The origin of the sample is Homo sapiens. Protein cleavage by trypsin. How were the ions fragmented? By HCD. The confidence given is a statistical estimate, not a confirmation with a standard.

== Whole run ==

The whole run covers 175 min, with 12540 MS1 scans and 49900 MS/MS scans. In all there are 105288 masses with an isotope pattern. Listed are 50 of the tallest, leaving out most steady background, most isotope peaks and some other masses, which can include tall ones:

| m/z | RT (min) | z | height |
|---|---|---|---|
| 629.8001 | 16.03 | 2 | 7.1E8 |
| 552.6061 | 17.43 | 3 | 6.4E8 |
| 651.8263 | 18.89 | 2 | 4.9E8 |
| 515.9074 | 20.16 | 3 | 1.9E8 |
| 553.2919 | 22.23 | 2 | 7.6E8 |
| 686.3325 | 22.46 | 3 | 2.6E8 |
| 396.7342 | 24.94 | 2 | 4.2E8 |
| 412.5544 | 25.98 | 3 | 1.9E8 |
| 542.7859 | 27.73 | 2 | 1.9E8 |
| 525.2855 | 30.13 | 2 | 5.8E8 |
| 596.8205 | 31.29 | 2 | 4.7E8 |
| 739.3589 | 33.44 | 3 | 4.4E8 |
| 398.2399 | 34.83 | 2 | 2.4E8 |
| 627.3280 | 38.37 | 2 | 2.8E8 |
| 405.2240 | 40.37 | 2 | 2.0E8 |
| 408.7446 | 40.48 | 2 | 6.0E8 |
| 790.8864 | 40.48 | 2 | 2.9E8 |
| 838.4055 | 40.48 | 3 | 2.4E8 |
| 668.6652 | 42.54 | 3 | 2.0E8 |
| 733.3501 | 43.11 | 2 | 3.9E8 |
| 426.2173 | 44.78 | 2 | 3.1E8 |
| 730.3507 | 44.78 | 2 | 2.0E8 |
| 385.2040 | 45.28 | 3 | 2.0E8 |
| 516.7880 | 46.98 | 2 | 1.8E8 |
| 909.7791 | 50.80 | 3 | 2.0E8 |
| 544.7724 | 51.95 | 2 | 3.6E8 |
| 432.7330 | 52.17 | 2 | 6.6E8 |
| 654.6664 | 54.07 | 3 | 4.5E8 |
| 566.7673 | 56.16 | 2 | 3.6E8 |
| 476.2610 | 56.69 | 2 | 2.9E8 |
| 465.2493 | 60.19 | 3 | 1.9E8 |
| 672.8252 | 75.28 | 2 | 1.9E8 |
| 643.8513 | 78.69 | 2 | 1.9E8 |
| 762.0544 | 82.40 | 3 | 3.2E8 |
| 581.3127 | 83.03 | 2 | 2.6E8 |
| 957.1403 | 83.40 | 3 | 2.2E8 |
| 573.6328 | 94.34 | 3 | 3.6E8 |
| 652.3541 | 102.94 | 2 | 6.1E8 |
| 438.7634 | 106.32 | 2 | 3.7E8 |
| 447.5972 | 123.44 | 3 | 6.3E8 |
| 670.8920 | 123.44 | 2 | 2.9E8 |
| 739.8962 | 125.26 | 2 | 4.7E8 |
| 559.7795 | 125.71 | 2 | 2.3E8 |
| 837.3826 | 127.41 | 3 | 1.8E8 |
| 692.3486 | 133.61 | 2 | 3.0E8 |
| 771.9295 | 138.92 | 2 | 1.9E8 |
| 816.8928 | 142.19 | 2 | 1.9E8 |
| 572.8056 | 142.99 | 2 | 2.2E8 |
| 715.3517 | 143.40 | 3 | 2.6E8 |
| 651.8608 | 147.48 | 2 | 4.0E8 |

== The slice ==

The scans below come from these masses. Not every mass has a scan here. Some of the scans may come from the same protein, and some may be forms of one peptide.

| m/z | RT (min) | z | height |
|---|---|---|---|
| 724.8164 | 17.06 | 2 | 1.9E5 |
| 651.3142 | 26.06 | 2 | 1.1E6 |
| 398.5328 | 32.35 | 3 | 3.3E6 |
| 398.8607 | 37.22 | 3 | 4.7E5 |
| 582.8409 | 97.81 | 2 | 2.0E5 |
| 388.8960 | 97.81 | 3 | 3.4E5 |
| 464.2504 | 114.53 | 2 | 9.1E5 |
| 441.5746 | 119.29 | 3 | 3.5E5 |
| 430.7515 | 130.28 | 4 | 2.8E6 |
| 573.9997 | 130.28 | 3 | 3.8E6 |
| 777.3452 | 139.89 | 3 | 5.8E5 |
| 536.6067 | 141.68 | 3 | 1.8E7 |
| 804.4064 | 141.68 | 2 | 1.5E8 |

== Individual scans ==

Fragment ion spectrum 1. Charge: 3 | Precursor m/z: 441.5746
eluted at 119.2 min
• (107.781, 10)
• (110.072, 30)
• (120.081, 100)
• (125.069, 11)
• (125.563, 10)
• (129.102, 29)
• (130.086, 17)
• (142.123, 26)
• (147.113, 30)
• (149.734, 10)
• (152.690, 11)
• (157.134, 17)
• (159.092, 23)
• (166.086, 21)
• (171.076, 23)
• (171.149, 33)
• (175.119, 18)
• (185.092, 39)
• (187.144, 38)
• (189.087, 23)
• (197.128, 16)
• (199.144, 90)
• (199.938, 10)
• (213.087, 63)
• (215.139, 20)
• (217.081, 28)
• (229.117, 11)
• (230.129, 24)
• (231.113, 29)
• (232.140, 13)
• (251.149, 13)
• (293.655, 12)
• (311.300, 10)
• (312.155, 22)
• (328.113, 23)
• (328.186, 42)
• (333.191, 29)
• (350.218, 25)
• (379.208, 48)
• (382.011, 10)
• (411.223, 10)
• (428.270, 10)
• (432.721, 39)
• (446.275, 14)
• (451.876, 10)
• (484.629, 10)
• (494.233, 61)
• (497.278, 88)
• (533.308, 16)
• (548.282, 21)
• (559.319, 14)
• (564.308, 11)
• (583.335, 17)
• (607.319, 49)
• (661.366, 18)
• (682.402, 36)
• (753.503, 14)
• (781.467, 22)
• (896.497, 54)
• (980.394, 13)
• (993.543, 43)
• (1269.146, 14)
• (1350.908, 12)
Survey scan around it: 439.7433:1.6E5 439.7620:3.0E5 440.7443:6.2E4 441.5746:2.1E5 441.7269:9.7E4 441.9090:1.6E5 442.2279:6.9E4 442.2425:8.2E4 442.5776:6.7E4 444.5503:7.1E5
ID: ITDPDVVHIWK (99%)
Source protein: Plexin-C1 (PLXNC1, O60486)
Fragment assignments: 110.072 = H immonium, 129.102 = y1-H2O, 130.086 = y1-NH3, 147.113 = y1, 159.092 = W immonium, 187.144 = a2, 197.128 = b2-H2O, 215.139 = b2, 312.155 = b3-H2O, 328.113 = internal-DPD, 333.191 = y2, 350.218 = internal-VHI, 411.223 = internal-PDVV, 446.275 = y3, 497.278 = y8^2, 548.282 = internal-PDVVH, 583.335 = y4, 661.366 = internal-PDVVHI, 682.402 = y5, 781.467 = y6, 896.497 = y7, 993.543 = y8

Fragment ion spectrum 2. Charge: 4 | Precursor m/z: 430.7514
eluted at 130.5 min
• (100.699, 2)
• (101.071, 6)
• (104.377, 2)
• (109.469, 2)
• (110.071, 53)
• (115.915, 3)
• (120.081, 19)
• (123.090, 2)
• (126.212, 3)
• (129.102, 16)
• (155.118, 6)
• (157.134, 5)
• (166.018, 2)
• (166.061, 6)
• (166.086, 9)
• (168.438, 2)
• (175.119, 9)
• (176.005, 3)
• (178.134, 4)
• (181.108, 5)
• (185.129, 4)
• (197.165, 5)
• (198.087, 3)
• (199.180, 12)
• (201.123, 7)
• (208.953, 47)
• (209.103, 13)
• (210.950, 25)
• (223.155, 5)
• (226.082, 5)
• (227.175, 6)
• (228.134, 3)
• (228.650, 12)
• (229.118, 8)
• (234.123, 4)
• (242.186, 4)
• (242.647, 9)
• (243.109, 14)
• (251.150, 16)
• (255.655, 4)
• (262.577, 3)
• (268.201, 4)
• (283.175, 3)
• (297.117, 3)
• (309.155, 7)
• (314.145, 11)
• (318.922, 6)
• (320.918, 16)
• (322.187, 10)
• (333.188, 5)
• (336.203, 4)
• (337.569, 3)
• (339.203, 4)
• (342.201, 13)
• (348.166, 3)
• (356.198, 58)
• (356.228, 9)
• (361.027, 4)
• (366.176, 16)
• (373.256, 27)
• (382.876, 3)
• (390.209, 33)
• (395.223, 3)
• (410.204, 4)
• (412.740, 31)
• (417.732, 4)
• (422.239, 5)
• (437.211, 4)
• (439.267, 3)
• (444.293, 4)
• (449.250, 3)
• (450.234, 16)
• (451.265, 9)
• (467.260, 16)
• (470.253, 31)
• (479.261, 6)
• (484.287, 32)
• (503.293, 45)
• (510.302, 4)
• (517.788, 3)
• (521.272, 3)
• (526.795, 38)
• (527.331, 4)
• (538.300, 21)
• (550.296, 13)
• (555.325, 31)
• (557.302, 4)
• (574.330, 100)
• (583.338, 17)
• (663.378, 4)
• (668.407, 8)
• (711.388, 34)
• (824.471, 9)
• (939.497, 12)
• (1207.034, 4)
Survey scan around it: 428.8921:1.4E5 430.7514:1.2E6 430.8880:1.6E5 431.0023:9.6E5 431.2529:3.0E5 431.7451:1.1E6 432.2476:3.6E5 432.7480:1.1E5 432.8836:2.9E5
ID: KLNQALLDLHALGSAR (99%)
Source protein: Ferritin light chain (FTL, P02792)
Fragment assignments: 101.071 = Q immonium, 110.071 = H immonium, 157.134 = internal-AL-CO, 175.119 = y1, 181.108 = internal-HA-CO, 185.129 = internal-AL, 199.180 = internal-LL-CO, 201.123 = internal-LD-CO, 209.103 = internal-HA, 223.155 = internal-LH-CO, 227.175 = internal-LL, 228.134 = internal-LN, 229.118 = internal-LD, 242.186 = b2, 242.647 = b4^2, 243.109 = internal-NQ, 251.150 = internal-LH, 314.145 = internal-NQA, 322.187 = internal-LHA, 333.188 = y3, 339.203 = b3-NH3, 342.201 = internal-LLD, 356.198 = y7^2, 356.228 = b3, 366.176 = internal-DLH, 390.209 = y4, 412.740 = y8^2, 437.211 = internal-DLHA, 467.260 = b4-NH3, 470.253 = y9^2, 479.261 = internal-LDLH, 484.287 = b4, 503.293 = y5, 517.788 = y10-H2O^2, 526.795 = y10^2, 527.331 = a5, 538.300 = b5-NH3, 555.325 = b5, 557.302 = y6-NH3, 574.330 = y6, 583.338 = y11^2, 668.407 = b6, 711.388 = y7, 824.471 = y8, 939.497 = y9

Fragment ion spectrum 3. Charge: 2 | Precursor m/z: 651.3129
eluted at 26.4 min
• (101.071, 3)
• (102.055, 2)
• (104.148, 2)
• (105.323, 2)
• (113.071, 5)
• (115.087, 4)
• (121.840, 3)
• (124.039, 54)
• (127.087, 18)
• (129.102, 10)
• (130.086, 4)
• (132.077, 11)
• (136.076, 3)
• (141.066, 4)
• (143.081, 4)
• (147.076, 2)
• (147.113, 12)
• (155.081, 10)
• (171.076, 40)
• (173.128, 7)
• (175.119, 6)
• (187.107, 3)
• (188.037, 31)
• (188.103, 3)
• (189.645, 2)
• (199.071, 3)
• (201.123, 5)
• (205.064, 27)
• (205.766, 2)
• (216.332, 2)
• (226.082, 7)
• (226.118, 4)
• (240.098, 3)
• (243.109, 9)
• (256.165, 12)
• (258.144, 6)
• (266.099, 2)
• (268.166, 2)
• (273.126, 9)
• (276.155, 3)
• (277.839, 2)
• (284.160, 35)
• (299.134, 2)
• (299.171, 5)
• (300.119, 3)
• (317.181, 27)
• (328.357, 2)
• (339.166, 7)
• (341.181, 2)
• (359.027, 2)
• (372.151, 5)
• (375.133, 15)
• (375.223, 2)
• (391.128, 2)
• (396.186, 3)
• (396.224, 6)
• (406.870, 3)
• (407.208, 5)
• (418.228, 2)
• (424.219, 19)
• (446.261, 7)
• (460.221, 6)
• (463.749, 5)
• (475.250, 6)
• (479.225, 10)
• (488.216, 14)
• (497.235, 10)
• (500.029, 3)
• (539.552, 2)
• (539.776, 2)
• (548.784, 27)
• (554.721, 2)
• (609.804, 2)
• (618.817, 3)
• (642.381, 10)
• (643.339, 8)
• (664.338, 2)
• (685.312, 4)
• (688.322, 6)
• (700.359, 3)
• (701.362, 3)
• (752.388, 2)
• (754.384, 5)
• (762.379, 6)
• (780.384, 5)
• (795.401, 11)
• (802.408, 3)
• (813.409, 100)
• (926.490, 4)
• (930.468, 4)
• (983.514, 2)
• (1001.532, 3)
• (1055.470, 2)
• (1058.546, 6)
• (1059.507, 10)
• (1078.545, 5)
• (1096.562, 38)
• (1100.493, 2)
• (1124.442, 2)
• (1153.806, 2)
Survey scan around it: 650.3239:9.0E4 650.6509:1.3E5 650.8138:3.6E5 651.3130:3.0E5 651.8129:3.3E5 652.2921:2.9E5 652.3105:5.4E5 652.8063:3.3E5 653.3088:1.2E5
ID: NQEQC[Carbamidomethyl]PVAVEK (90%)
Source protein: Plexin-C1 (PLXNC1, O60486)
Fragment assignments: 101.071 = Q immonium, 102.055 = E immonium, 129.102 = y1-H2O, 130.086 = y1-NH3, 147.113 = y1, 226.082 = b2-NH3, 243.109 = b2, 258.144 = y2-H2O, 276.155 = y2, 372.151 = b3, 375.223 = y3, 446.261 = y4, 642.381 = y6, 802.408 = y7, 930.468 = y8, 1059.507 = y9

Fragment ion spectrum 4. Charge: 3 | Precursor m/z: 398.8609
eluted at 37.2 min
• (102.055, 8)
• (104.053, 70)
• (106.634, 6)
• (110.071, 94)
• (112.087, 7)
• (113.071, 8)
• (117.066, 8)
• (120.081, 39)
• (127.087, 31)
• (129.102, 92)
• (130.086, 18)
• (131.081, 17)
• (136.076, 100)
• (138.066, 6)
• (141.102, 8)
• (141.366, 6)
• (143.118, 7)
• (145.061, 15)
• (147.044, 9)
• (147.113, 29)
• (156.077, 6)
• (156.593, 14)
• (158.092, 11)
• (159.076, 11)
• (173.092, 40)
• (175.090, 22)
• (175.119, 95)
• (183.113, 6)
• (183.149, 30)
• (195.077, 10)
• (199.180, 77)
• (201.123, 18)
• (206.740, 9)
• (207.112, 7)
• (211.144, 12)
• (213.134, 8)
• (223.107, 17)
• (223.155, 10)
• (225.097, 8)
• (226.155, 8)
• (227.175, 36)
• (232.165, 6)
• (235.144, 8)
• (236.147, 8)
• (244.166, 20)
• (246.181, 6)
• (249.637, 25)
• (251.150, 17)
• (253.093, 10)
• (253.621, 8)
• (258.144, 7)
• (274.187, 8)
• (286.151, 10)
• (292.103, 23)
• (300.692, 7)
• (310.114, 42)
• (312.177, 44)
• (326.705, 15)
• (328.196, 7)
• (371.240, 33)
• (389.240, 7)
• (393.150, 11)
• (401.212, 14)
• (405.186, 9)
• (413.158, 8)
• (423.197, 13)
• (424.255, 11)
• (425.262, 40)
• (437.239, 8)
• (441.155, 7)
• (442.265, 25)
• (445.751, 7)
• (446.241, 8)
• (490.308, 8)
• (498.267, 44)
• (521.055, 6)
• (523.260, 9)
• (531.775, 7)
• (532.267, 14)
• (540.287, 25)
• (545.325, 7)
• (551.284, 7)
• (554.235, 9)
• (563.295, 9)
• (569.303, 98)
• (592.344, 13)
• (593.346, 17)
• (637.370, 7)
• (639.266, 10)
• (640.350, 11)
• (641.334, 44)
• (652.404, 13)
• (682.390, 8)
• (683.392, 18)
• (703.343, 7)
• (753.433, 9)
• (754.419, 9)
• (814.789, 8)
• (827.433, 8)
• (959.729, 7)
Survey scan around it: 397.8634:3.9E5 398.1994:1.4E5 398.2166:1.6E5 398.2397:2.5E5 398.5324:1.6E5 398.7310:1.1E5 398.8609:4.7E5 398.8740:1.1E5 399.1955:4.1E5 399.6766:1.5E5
ID: MGDHLTN[Deamidated]LHR (99%)
Source protein: Ferritin light chain (FTL, P02792)
Fragment assignments: 104.053 = M immonium, 110.071 = H immonium, 112.087 = R-NH3 immonium, 156.593 = y2^2, 158.092 = y1-NH3, 175.119 = y1, 213.134 = y3^2, 310.114 = internal-GDH, 312.177 = y2, 413.158 = a4, 423.197 = internal-GDHL, 425.262 = y3, 437.239 = y7-H2O^2, 441.155 = b4, 446.241 = y7^2, 523.260 = y4-NH3, 532.267 = y9^2, 540.287 = y4, 554.235 = b5, 641.334 = y5, 754.419 = y6

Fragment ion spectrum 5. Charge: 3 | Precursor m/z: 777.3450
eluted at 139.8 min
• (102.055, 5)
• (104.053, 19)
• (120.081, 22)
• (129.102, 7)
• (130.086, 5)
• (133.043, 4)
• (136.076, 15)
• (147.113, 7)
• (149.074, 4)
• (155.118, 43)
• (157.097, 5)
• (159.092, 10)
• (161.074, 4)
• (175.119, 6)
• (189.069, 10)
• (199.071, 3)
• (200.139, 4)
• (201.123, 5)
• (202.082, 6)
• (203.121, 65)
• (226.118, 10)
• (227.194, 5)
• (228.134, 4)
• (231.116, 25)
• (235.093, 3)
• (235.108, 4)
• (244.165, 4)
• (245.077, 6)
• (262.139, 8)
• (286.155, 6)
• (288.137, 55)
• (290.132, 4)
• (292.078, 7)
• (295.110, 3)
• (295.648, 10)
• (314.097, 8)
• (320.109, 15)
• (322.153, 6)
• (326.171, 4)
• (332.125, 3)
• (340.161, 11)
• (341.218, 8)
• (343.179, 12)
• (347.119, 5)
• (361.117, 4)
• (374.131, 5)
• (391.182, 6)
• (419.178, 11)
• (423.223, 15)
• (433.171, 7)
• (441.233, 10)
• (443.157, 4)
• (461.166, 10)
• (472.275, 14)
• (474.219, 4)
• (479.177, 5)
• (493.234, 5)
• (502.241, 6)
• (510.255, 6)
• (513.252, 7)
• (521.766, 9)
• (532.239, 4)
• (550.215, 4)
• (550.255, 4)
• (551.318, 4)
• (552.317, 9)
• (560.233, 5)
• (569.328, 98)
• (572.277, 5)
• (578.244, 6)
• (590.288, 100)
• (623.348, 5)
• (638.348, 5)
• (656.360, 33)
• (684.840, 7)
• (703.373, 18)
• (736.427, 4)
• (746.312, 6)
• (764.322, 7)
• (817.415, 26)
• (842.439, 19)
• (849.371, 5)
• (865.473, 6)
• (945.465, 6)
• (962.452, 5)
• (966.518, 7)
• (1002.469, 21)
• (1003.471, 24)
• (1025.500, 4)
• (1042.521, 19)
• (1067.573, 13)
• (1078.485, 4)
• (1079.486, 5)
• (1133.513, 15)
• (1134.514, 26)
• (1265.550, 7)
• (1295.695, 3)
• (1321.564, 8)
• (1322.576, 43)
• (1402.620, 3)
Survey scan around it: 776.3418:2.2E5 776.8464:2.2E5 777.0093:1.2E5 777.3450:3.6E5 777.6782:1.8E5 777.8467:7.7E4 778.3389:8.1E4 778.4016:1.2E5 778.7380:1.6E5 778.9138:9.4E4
ID: EDSFVWYMDNPQNLPSGSSR selected as M+1 (99%)
Source protein: Pleckstrin homology domain-containing family A member 1 (PLEKHA1, Q9HB21)
Fragment assignments: 102.055 = a1, 104.053 = M immonium, 120.081 = F immonium, 136.076 = Y immonium, 159.092 = W immonium, 175.119 = y1, 245.077 = b2, 295.648 = y6^2, 314.097 = b3-H2O, 340.161 = internal-NPQ, 361.117 = internal-MDN, 461.166 = b4-H2O, 479.177 = b4, 493.234 = y5, 513.252 = y10-NH3^2, 521.766 = y10^2, 560.233 = b5-H2O, 572.277 = y6-H2O, 578.244 = b5, 590.288 = y6, 703.373 = y7, 746.312 = b6-H2O, 764.322 = b6, 817.415 = y8, 945.465 = y9, 1025.500 = y10-NH3, 1042.521 = y10

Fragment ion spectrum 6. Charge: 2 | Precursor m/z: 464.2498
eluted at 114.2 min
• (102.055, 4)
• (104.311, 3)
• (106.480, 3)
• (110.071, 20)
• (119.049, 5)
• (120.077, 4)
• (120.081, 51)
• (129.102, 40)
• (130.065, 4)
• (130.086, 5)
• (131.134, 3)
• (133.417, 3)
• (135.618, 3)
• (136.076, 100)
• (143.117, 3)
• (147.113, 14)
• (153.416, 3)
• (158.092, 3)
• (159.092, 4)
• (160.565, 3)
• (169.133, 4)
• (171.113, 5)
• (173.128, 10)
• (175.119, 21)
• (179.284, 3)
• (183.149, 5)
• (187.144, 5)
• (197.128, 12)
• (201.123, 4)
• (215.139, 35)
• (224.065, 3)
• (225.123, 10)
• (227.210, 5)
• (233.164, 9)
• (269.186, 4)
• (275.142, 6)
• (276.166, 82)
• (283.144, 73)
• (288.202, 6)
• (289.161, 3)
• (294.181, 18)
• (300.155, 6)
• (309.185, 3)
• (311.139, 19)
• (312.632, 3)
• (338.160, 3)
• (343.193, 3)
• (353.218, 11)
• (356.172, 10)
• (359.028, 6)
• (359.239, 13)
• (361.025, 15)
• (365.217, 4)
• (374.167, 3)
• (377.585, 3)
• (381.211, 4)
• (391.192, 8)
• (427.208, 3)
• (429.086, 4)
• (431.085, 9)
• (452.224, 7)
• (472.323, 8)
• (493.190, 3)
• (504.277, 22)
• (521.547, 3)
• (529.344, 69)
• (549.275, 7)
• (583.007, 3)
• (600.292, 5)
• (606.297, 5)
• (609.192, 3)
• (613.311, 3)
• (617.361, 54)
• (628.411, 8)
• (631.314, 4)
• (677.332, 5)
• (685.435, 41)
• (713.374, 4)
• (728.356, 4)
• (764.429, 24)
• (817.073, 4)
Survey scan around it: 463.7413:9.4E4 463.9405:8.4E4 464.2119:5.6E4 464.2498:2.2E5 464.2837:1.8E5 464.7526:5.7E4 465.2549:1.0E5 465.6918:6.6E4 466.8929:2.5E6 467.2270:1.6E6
ID: YFILDTR (99%)
Source protein: Pleckstrin homology domain-containing family A member 1 (PLEKHA1, Q9HB21)
Fragment assignments: 120.081 = F immonium, 136.076 = Y immonium, 158.092 = y1-NH3, 175.119 = y1, 276.166 = y2, 283.144 = a2, 309.185 = y5^2, 311.139 = b2, 374.167 = y3-NH3, 391.192 = y3, 504.277 = y4, 617.361 = y5, 764.429 = y6
Likely co-fragmented peptide: ELGVGIALR, 2+, precursor 464.28. Ions: 288.202 = y2, 300.155 = b3, 359.239 = y3, 472.323 = y4, 529.344 = y5, 628.411 = y6, 685.435 = y7

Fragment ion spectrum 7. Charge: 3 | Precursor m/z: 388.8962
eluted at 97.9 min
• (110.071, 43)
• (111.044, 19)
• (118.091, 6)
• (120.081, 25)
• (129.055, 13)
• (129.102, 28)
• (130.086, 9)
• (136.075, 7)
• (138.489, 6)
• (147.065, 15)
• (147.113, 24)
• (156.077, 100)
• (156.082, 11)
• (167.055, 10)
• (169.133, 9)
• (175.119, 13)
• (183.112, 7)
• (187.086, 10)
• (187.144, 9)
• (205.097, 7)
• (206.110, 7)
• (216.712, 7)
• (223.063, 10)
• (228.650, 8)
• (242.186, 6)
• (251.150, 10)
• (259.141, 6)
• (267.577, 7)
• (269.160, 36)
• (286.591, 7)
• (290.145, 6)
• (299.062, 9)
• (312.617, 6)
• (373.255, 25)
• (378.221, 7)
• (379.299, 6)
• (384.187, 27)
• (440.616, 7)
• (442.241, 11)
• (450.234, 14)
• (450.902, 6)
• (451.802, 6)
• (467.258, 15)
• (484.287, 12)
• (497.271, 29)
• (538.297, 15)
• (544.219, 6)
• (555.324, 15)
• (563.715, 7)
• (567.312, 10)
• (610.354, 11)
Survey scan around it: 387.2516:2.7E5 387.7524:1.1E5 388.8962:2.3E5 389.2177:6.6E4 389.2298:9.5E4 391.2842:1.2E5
Compared with scan 2, this peptide measures about 555.31 Da lighter. Shared peaks include scan 2's b2, b4 and b5. Shifted by that mass: that scan's y7 to 156.077 (y1 here), y8 to 269.160 (y2 here), y9 to 384.187 (y3 here).
ID: KLNQALLDLH (99%)
Source protein: Ferritin light chain (FTL, P02792)
Fragment assignments: 110.071 = H immonium, 156.077 = y1, 242.186 = b2, 251.150 = y2-H2O, 269.160 = y2, 384.187 = y3, 467.258 = b4-NH3, 484.287 = b4, 497.271 = y4, 538.297 = b5-NH3, 555.324 = b5, 610.354 = y5

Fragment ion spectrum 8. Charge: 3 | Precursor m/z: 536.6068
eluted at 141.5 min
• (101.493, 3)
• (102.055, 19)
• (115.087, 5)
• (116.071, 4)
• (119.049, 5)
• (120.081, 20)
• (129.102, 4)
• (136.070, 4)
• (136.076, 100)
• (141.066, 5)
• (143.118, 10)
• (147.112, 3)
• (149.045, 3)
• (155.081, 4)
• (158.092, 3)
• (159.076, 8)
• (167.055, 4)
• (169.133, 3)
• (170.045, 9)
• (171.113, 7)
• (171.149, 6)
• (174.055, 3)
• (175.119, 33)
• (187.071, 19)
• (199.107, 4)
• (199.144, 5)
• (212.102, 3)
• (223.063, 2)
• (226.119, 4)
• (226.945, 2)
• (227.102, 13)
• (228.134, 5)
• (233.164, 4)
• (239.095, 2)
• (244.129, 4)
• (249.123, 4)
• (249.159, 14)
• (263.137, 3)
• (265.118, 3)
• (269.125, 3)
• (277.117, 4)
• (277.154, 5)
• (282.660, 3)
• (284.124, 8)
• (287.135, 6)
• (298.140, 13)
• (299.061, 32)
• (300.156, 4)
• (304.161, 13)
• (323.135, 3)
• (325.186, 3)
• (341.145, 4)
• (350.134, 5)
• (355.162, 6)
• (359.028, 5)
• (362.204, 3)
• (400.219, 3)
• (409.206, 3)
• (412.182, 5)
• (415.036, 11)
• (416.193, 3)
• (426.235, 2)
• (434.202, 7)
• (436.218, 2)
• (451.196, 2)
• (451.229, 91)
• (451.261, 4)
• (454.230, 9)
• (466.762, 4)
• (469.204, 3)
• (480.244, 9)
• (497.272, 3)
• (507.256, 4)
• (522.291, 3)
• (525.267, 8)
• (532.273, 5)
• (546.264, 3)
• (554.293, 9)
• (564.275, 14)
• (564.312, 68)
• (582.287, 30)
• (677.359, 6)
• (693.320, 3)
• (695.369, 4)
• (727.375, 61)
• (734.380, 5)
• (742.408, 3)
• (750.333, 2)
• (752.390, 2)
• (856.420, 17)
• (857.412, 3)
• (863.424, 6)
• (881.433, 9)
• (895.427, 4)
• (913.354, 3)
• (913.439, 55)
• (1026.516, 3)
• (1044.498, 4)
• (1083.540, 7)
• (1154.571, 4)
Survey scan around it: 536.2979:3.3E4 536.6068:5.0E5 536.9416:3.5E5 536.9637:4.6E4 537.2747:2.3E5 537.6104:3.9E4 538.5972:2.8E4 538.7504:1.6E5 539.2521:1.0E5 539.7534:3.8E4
ID: LGGPEAGLGEYLFER (99%)
Source protein: Ferritin light chain (FTL, P02792)
Fragment assignments: 102.055 = E immonium, 120.081 = F immonium, 136.076 = Y immonium, 143.118 = a2, 155.081 = internal-GP, 158.092 = y1-NH3, 159.076 = internal-GE-CO, 171.113 = b2, 175.119 = y1, 187.071 = internal-GE, 199.107 = internal-PE-CO, 212.102 = internal-GGP, 226.119 = y3^2, 227.102 = internal-PE, 228.134 = b3, 249.123 = internal-FE-CO, 249.159 = internal-YL-CO, 277.117 = internal-FE, 277.154 = internal-YL, 282.660 = y4^2, 284.124 = internal-GPE, 287.135 = y2-NH3, 298.140 = internal-PEA, 300.156 = internal-LGE, 304.161 = y2, 325.186 = b4, 341.145 = internal-GGPE, 350.134 = internal-GEY, 355.162 = internal-GPEA, 426.235 = a5, 434.202 = y3-NH3, 436.218 = b5-H2O, 451.229 = y3, 454.230 = b5, 497.272 = a6, 507.256 = b6-H2O, 525.267 = b6, 554.293 = a7, 564.275 = b7-H2O, 564.312 = y4, 582.287 = b7, 677.359 = b8-H2O, 695.369 = b8, 727.375 = y5, 734.380 = b9-H2O, 752.390 = b9, 856.420 = y6, 863.424 = b10-H2O, 881.433 = b10, 895.427 = y7-H2O, 913.439 = y7, 1026.516 = y8, 1044.498 = b11, 1083.540 = y9, 1154.571 = y10

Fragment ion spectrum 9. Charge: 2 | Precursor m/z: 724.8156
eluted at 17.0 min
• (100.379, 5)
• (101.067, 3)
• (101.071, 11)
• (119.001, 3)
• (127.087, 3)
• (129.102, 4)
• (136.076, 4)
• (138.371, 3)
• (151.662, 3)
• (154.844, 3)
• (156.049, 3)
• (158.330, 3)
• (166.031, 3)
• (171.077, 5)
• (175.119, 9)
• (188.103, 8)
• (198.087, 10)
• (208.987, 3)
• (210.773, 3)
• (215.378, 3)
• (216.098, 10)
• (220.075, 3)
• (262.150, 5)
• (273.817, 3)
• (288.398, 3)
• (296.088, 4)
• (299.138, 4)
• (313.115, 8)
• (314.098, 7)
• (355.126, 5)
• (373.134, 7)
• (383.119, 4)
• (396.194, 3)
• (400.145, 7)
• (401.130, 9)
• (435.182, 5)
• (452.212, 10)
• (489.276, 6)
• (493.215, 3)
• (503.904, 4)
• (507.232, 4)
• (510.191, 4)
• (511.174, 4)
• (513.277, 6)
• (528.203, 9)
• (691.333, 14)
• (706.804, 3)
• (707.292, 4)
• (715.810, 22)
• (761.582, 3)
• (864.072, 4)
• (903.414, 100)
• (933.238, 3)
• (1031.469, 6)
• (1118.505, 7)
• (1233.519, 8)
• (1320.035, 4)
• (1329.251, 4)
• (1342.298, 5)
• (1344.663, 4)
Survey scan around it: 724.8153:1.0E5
ID: QSDSQPN[Deamidated]SDNLSR (98%)
Source protein: Pleckstrin homology domain-containing family A member 1 (PLEKHA1, Q9HB21)
Fragment assignments: 101.071 = a1, 175.119 = y1, 188.103 = a2, 198.087 = b2-H2O, 216.098 = b2, 262.150 = y2, 313.115 = b3-H2O, 314.098 = b3-NH3, 400.145 = b4-H2O, 401.130 = b4-NH3, 452.212 = y8^2, 489.276 = y4, 507.232 = y9-H2O^2, 528.203 = b5-H2O, 691.333 = y6, 715.810 = prec-H2O^2, 903.414 = y8, 1031.469 = y9, 1118.505 = y10, 1233.519 = y11

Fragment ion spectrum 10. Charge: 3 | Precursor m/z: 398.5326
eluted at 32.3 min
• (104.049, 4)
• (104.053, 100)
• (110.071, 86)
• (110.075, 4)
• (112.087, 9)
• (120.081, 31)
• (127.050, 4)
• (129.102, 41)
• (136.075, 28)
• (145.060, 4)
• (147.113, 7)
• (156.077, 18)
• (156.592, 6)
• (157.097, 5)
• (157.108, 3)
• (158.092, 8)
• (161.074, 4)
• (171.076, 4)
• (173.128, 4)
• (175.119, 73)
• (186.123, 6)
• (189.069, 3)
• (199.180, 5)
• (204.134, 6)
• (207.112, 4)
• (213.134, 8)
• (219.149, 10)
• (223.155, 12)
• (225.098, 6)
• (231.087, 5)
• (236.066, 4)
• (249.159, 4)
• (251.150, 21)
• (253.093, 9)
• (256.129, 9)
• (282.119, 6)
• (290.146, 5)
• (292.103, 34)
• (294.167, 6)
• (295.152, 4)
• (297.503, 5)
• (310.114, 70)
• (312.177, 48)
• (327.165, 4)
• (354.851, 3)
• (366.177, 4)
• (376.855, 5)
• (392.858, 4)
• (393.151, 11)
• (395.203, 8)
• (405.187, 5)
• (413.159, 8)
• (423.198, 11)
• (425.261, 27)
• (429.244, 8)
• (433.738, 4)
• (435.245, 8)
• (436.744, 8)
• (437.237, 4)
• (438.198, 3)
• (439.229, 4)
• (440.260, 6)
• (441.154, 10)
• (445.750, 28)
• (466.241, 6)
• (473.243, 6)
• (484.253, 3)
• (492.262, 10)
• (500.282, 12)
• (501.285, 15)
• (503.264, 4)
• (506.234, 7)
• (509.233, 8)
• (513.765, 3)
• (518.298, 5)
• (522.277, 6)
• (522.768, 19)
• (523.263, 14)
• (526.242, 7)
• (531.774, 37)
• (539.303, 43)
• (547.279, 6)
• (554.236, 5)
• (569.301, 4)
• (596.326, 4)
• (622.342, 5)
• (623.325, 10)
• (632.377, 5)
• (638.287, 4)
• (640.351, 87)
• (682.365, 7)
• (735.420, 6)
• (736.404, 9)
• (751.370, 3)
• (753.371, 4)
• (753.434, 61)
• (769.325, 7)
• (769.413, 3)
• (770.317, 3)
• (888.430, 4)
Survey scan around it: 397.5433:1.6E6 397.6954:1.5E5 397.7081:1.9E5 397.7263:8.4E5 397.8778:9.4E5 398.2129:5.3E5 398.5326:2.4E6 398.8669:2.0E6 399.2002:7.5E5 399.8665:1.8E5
Against scan 4, this peptide measures about 0.98 Da lighter. Shared peaks include scan 4's b4, b5, y1, y2, y2^2, y3 and y3^2. Moved by the same mass, divided by the ion's charge: that scan's y4 to 539.303, y5 to 640.351, y6 to 753.434, y7^2 to 445.750, y9^2 to 531.774.
ID: MGDHLTNLHR (99%)
Source protein: Ferritin light chain (FTL, P02792)
Fragment assignments: 104.053 = M immonium, 110.071 = H immonium, 112.087 = R-NH3 immonium, 156.592 = y2^2, 157.108 = y1-H2O, 158.092 = y1-NH3, 161.074 = a2, 175.119 = y1, 189.069 = b2, 213.134 = y3^2, 223.155 = internal-HL-CO, 225.098 = internal-DH-CO, 251.150 = internal-HL, 253.093 = internal-DH, 294.167 = y2-H2O, 295.152 = y2-NH3, 297.503 = y7^3, 310.114 = internal-GDH, 312.177 = y2, 354.851 = y9^3, 366.177 = internal-DHL, 392.858 = prec-NH3^3, 413.159 = a4, 423.198 = internal-GDHL, 425.261 = y3, 436.744 = y7-H2O^2, 437.237 = y7-NH3^2, 441.154 = b4, 445.750 = y7^2, 466.241 = internal-HLTN, 503.264 = y8^2, 522.277 = y4-NH3, 522.768 = y9-H2O^2, 523.263 = y9-NH3^2, 526.242 = a5, 531.774 = y9^2, 539.303 = y4, 554.236 = b5, 622.342 = y5-H2O, 623.325 = y5-NH3, 640.351 = y5, 735.420 = y6-H2O, 736.404 = y6-NH3, 753.434 = y6, 769.325 = b7

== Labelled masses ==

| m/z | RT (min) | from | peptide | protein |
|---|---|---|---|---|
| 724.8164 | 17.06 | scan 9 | QSDSQPN[Deamidated]SDNLSR | PLEKHA1 |
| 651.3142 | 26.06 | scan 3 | NQEQC[Carbamidomethyl]PVAVEK | PLXNC1 |
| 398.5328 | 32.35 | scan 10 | MGDHLTNLHR | FTL |
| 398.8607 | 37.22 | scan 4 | MGDHLTN[Deamidated]LHR | FTL |
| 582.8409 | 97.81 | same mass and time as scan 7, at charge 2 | KLNQALLDLH | FTL |
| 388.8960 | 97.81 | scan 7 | KLNQALLDLH | FTL |
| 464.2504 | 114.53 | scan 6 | YFILDTR | PLEKHA1 |
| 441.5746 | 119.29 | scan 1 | ITDPDVVHIWK | PLXNC1 |
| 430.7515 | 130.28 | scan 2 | KLNQALLDLHALGSAR | FTL |
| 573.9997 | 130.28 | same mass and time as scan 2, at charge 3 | KLNQALLDLHALGSAR | FTL |
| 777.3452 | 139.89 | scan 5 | EDSFVWYMDNPQNLPSGSSR selected as M+1 | PLEKHA1 |
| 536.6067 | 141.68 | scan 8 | LGGPEAGLGEYLFER | FTL |
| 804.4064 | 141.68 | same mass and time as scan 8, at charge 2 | LGGPEAGLGEYLFER | FTL |

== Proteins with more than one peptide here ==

- Scans 1 and 3: 2 peptides of Plexin-C1 (PLXNC1, O60486). These scans cover residues 630-640 and 1400-1410 of its 1568 residues.
- Scans 2, 4, 7, 8 and 10: 4 peptides of Ferritin light chain (FTL, P02792). These scans cover residues 106-121 and 145-169 of its 175 residues.
- Scans 5, 6 and 9: 3 peptides of Pleckstrin homology domain-containing family A member 1 (PLEKHA1, Q9HB21). These scans cover residues 29-55 and 118-130 of its 404 residues.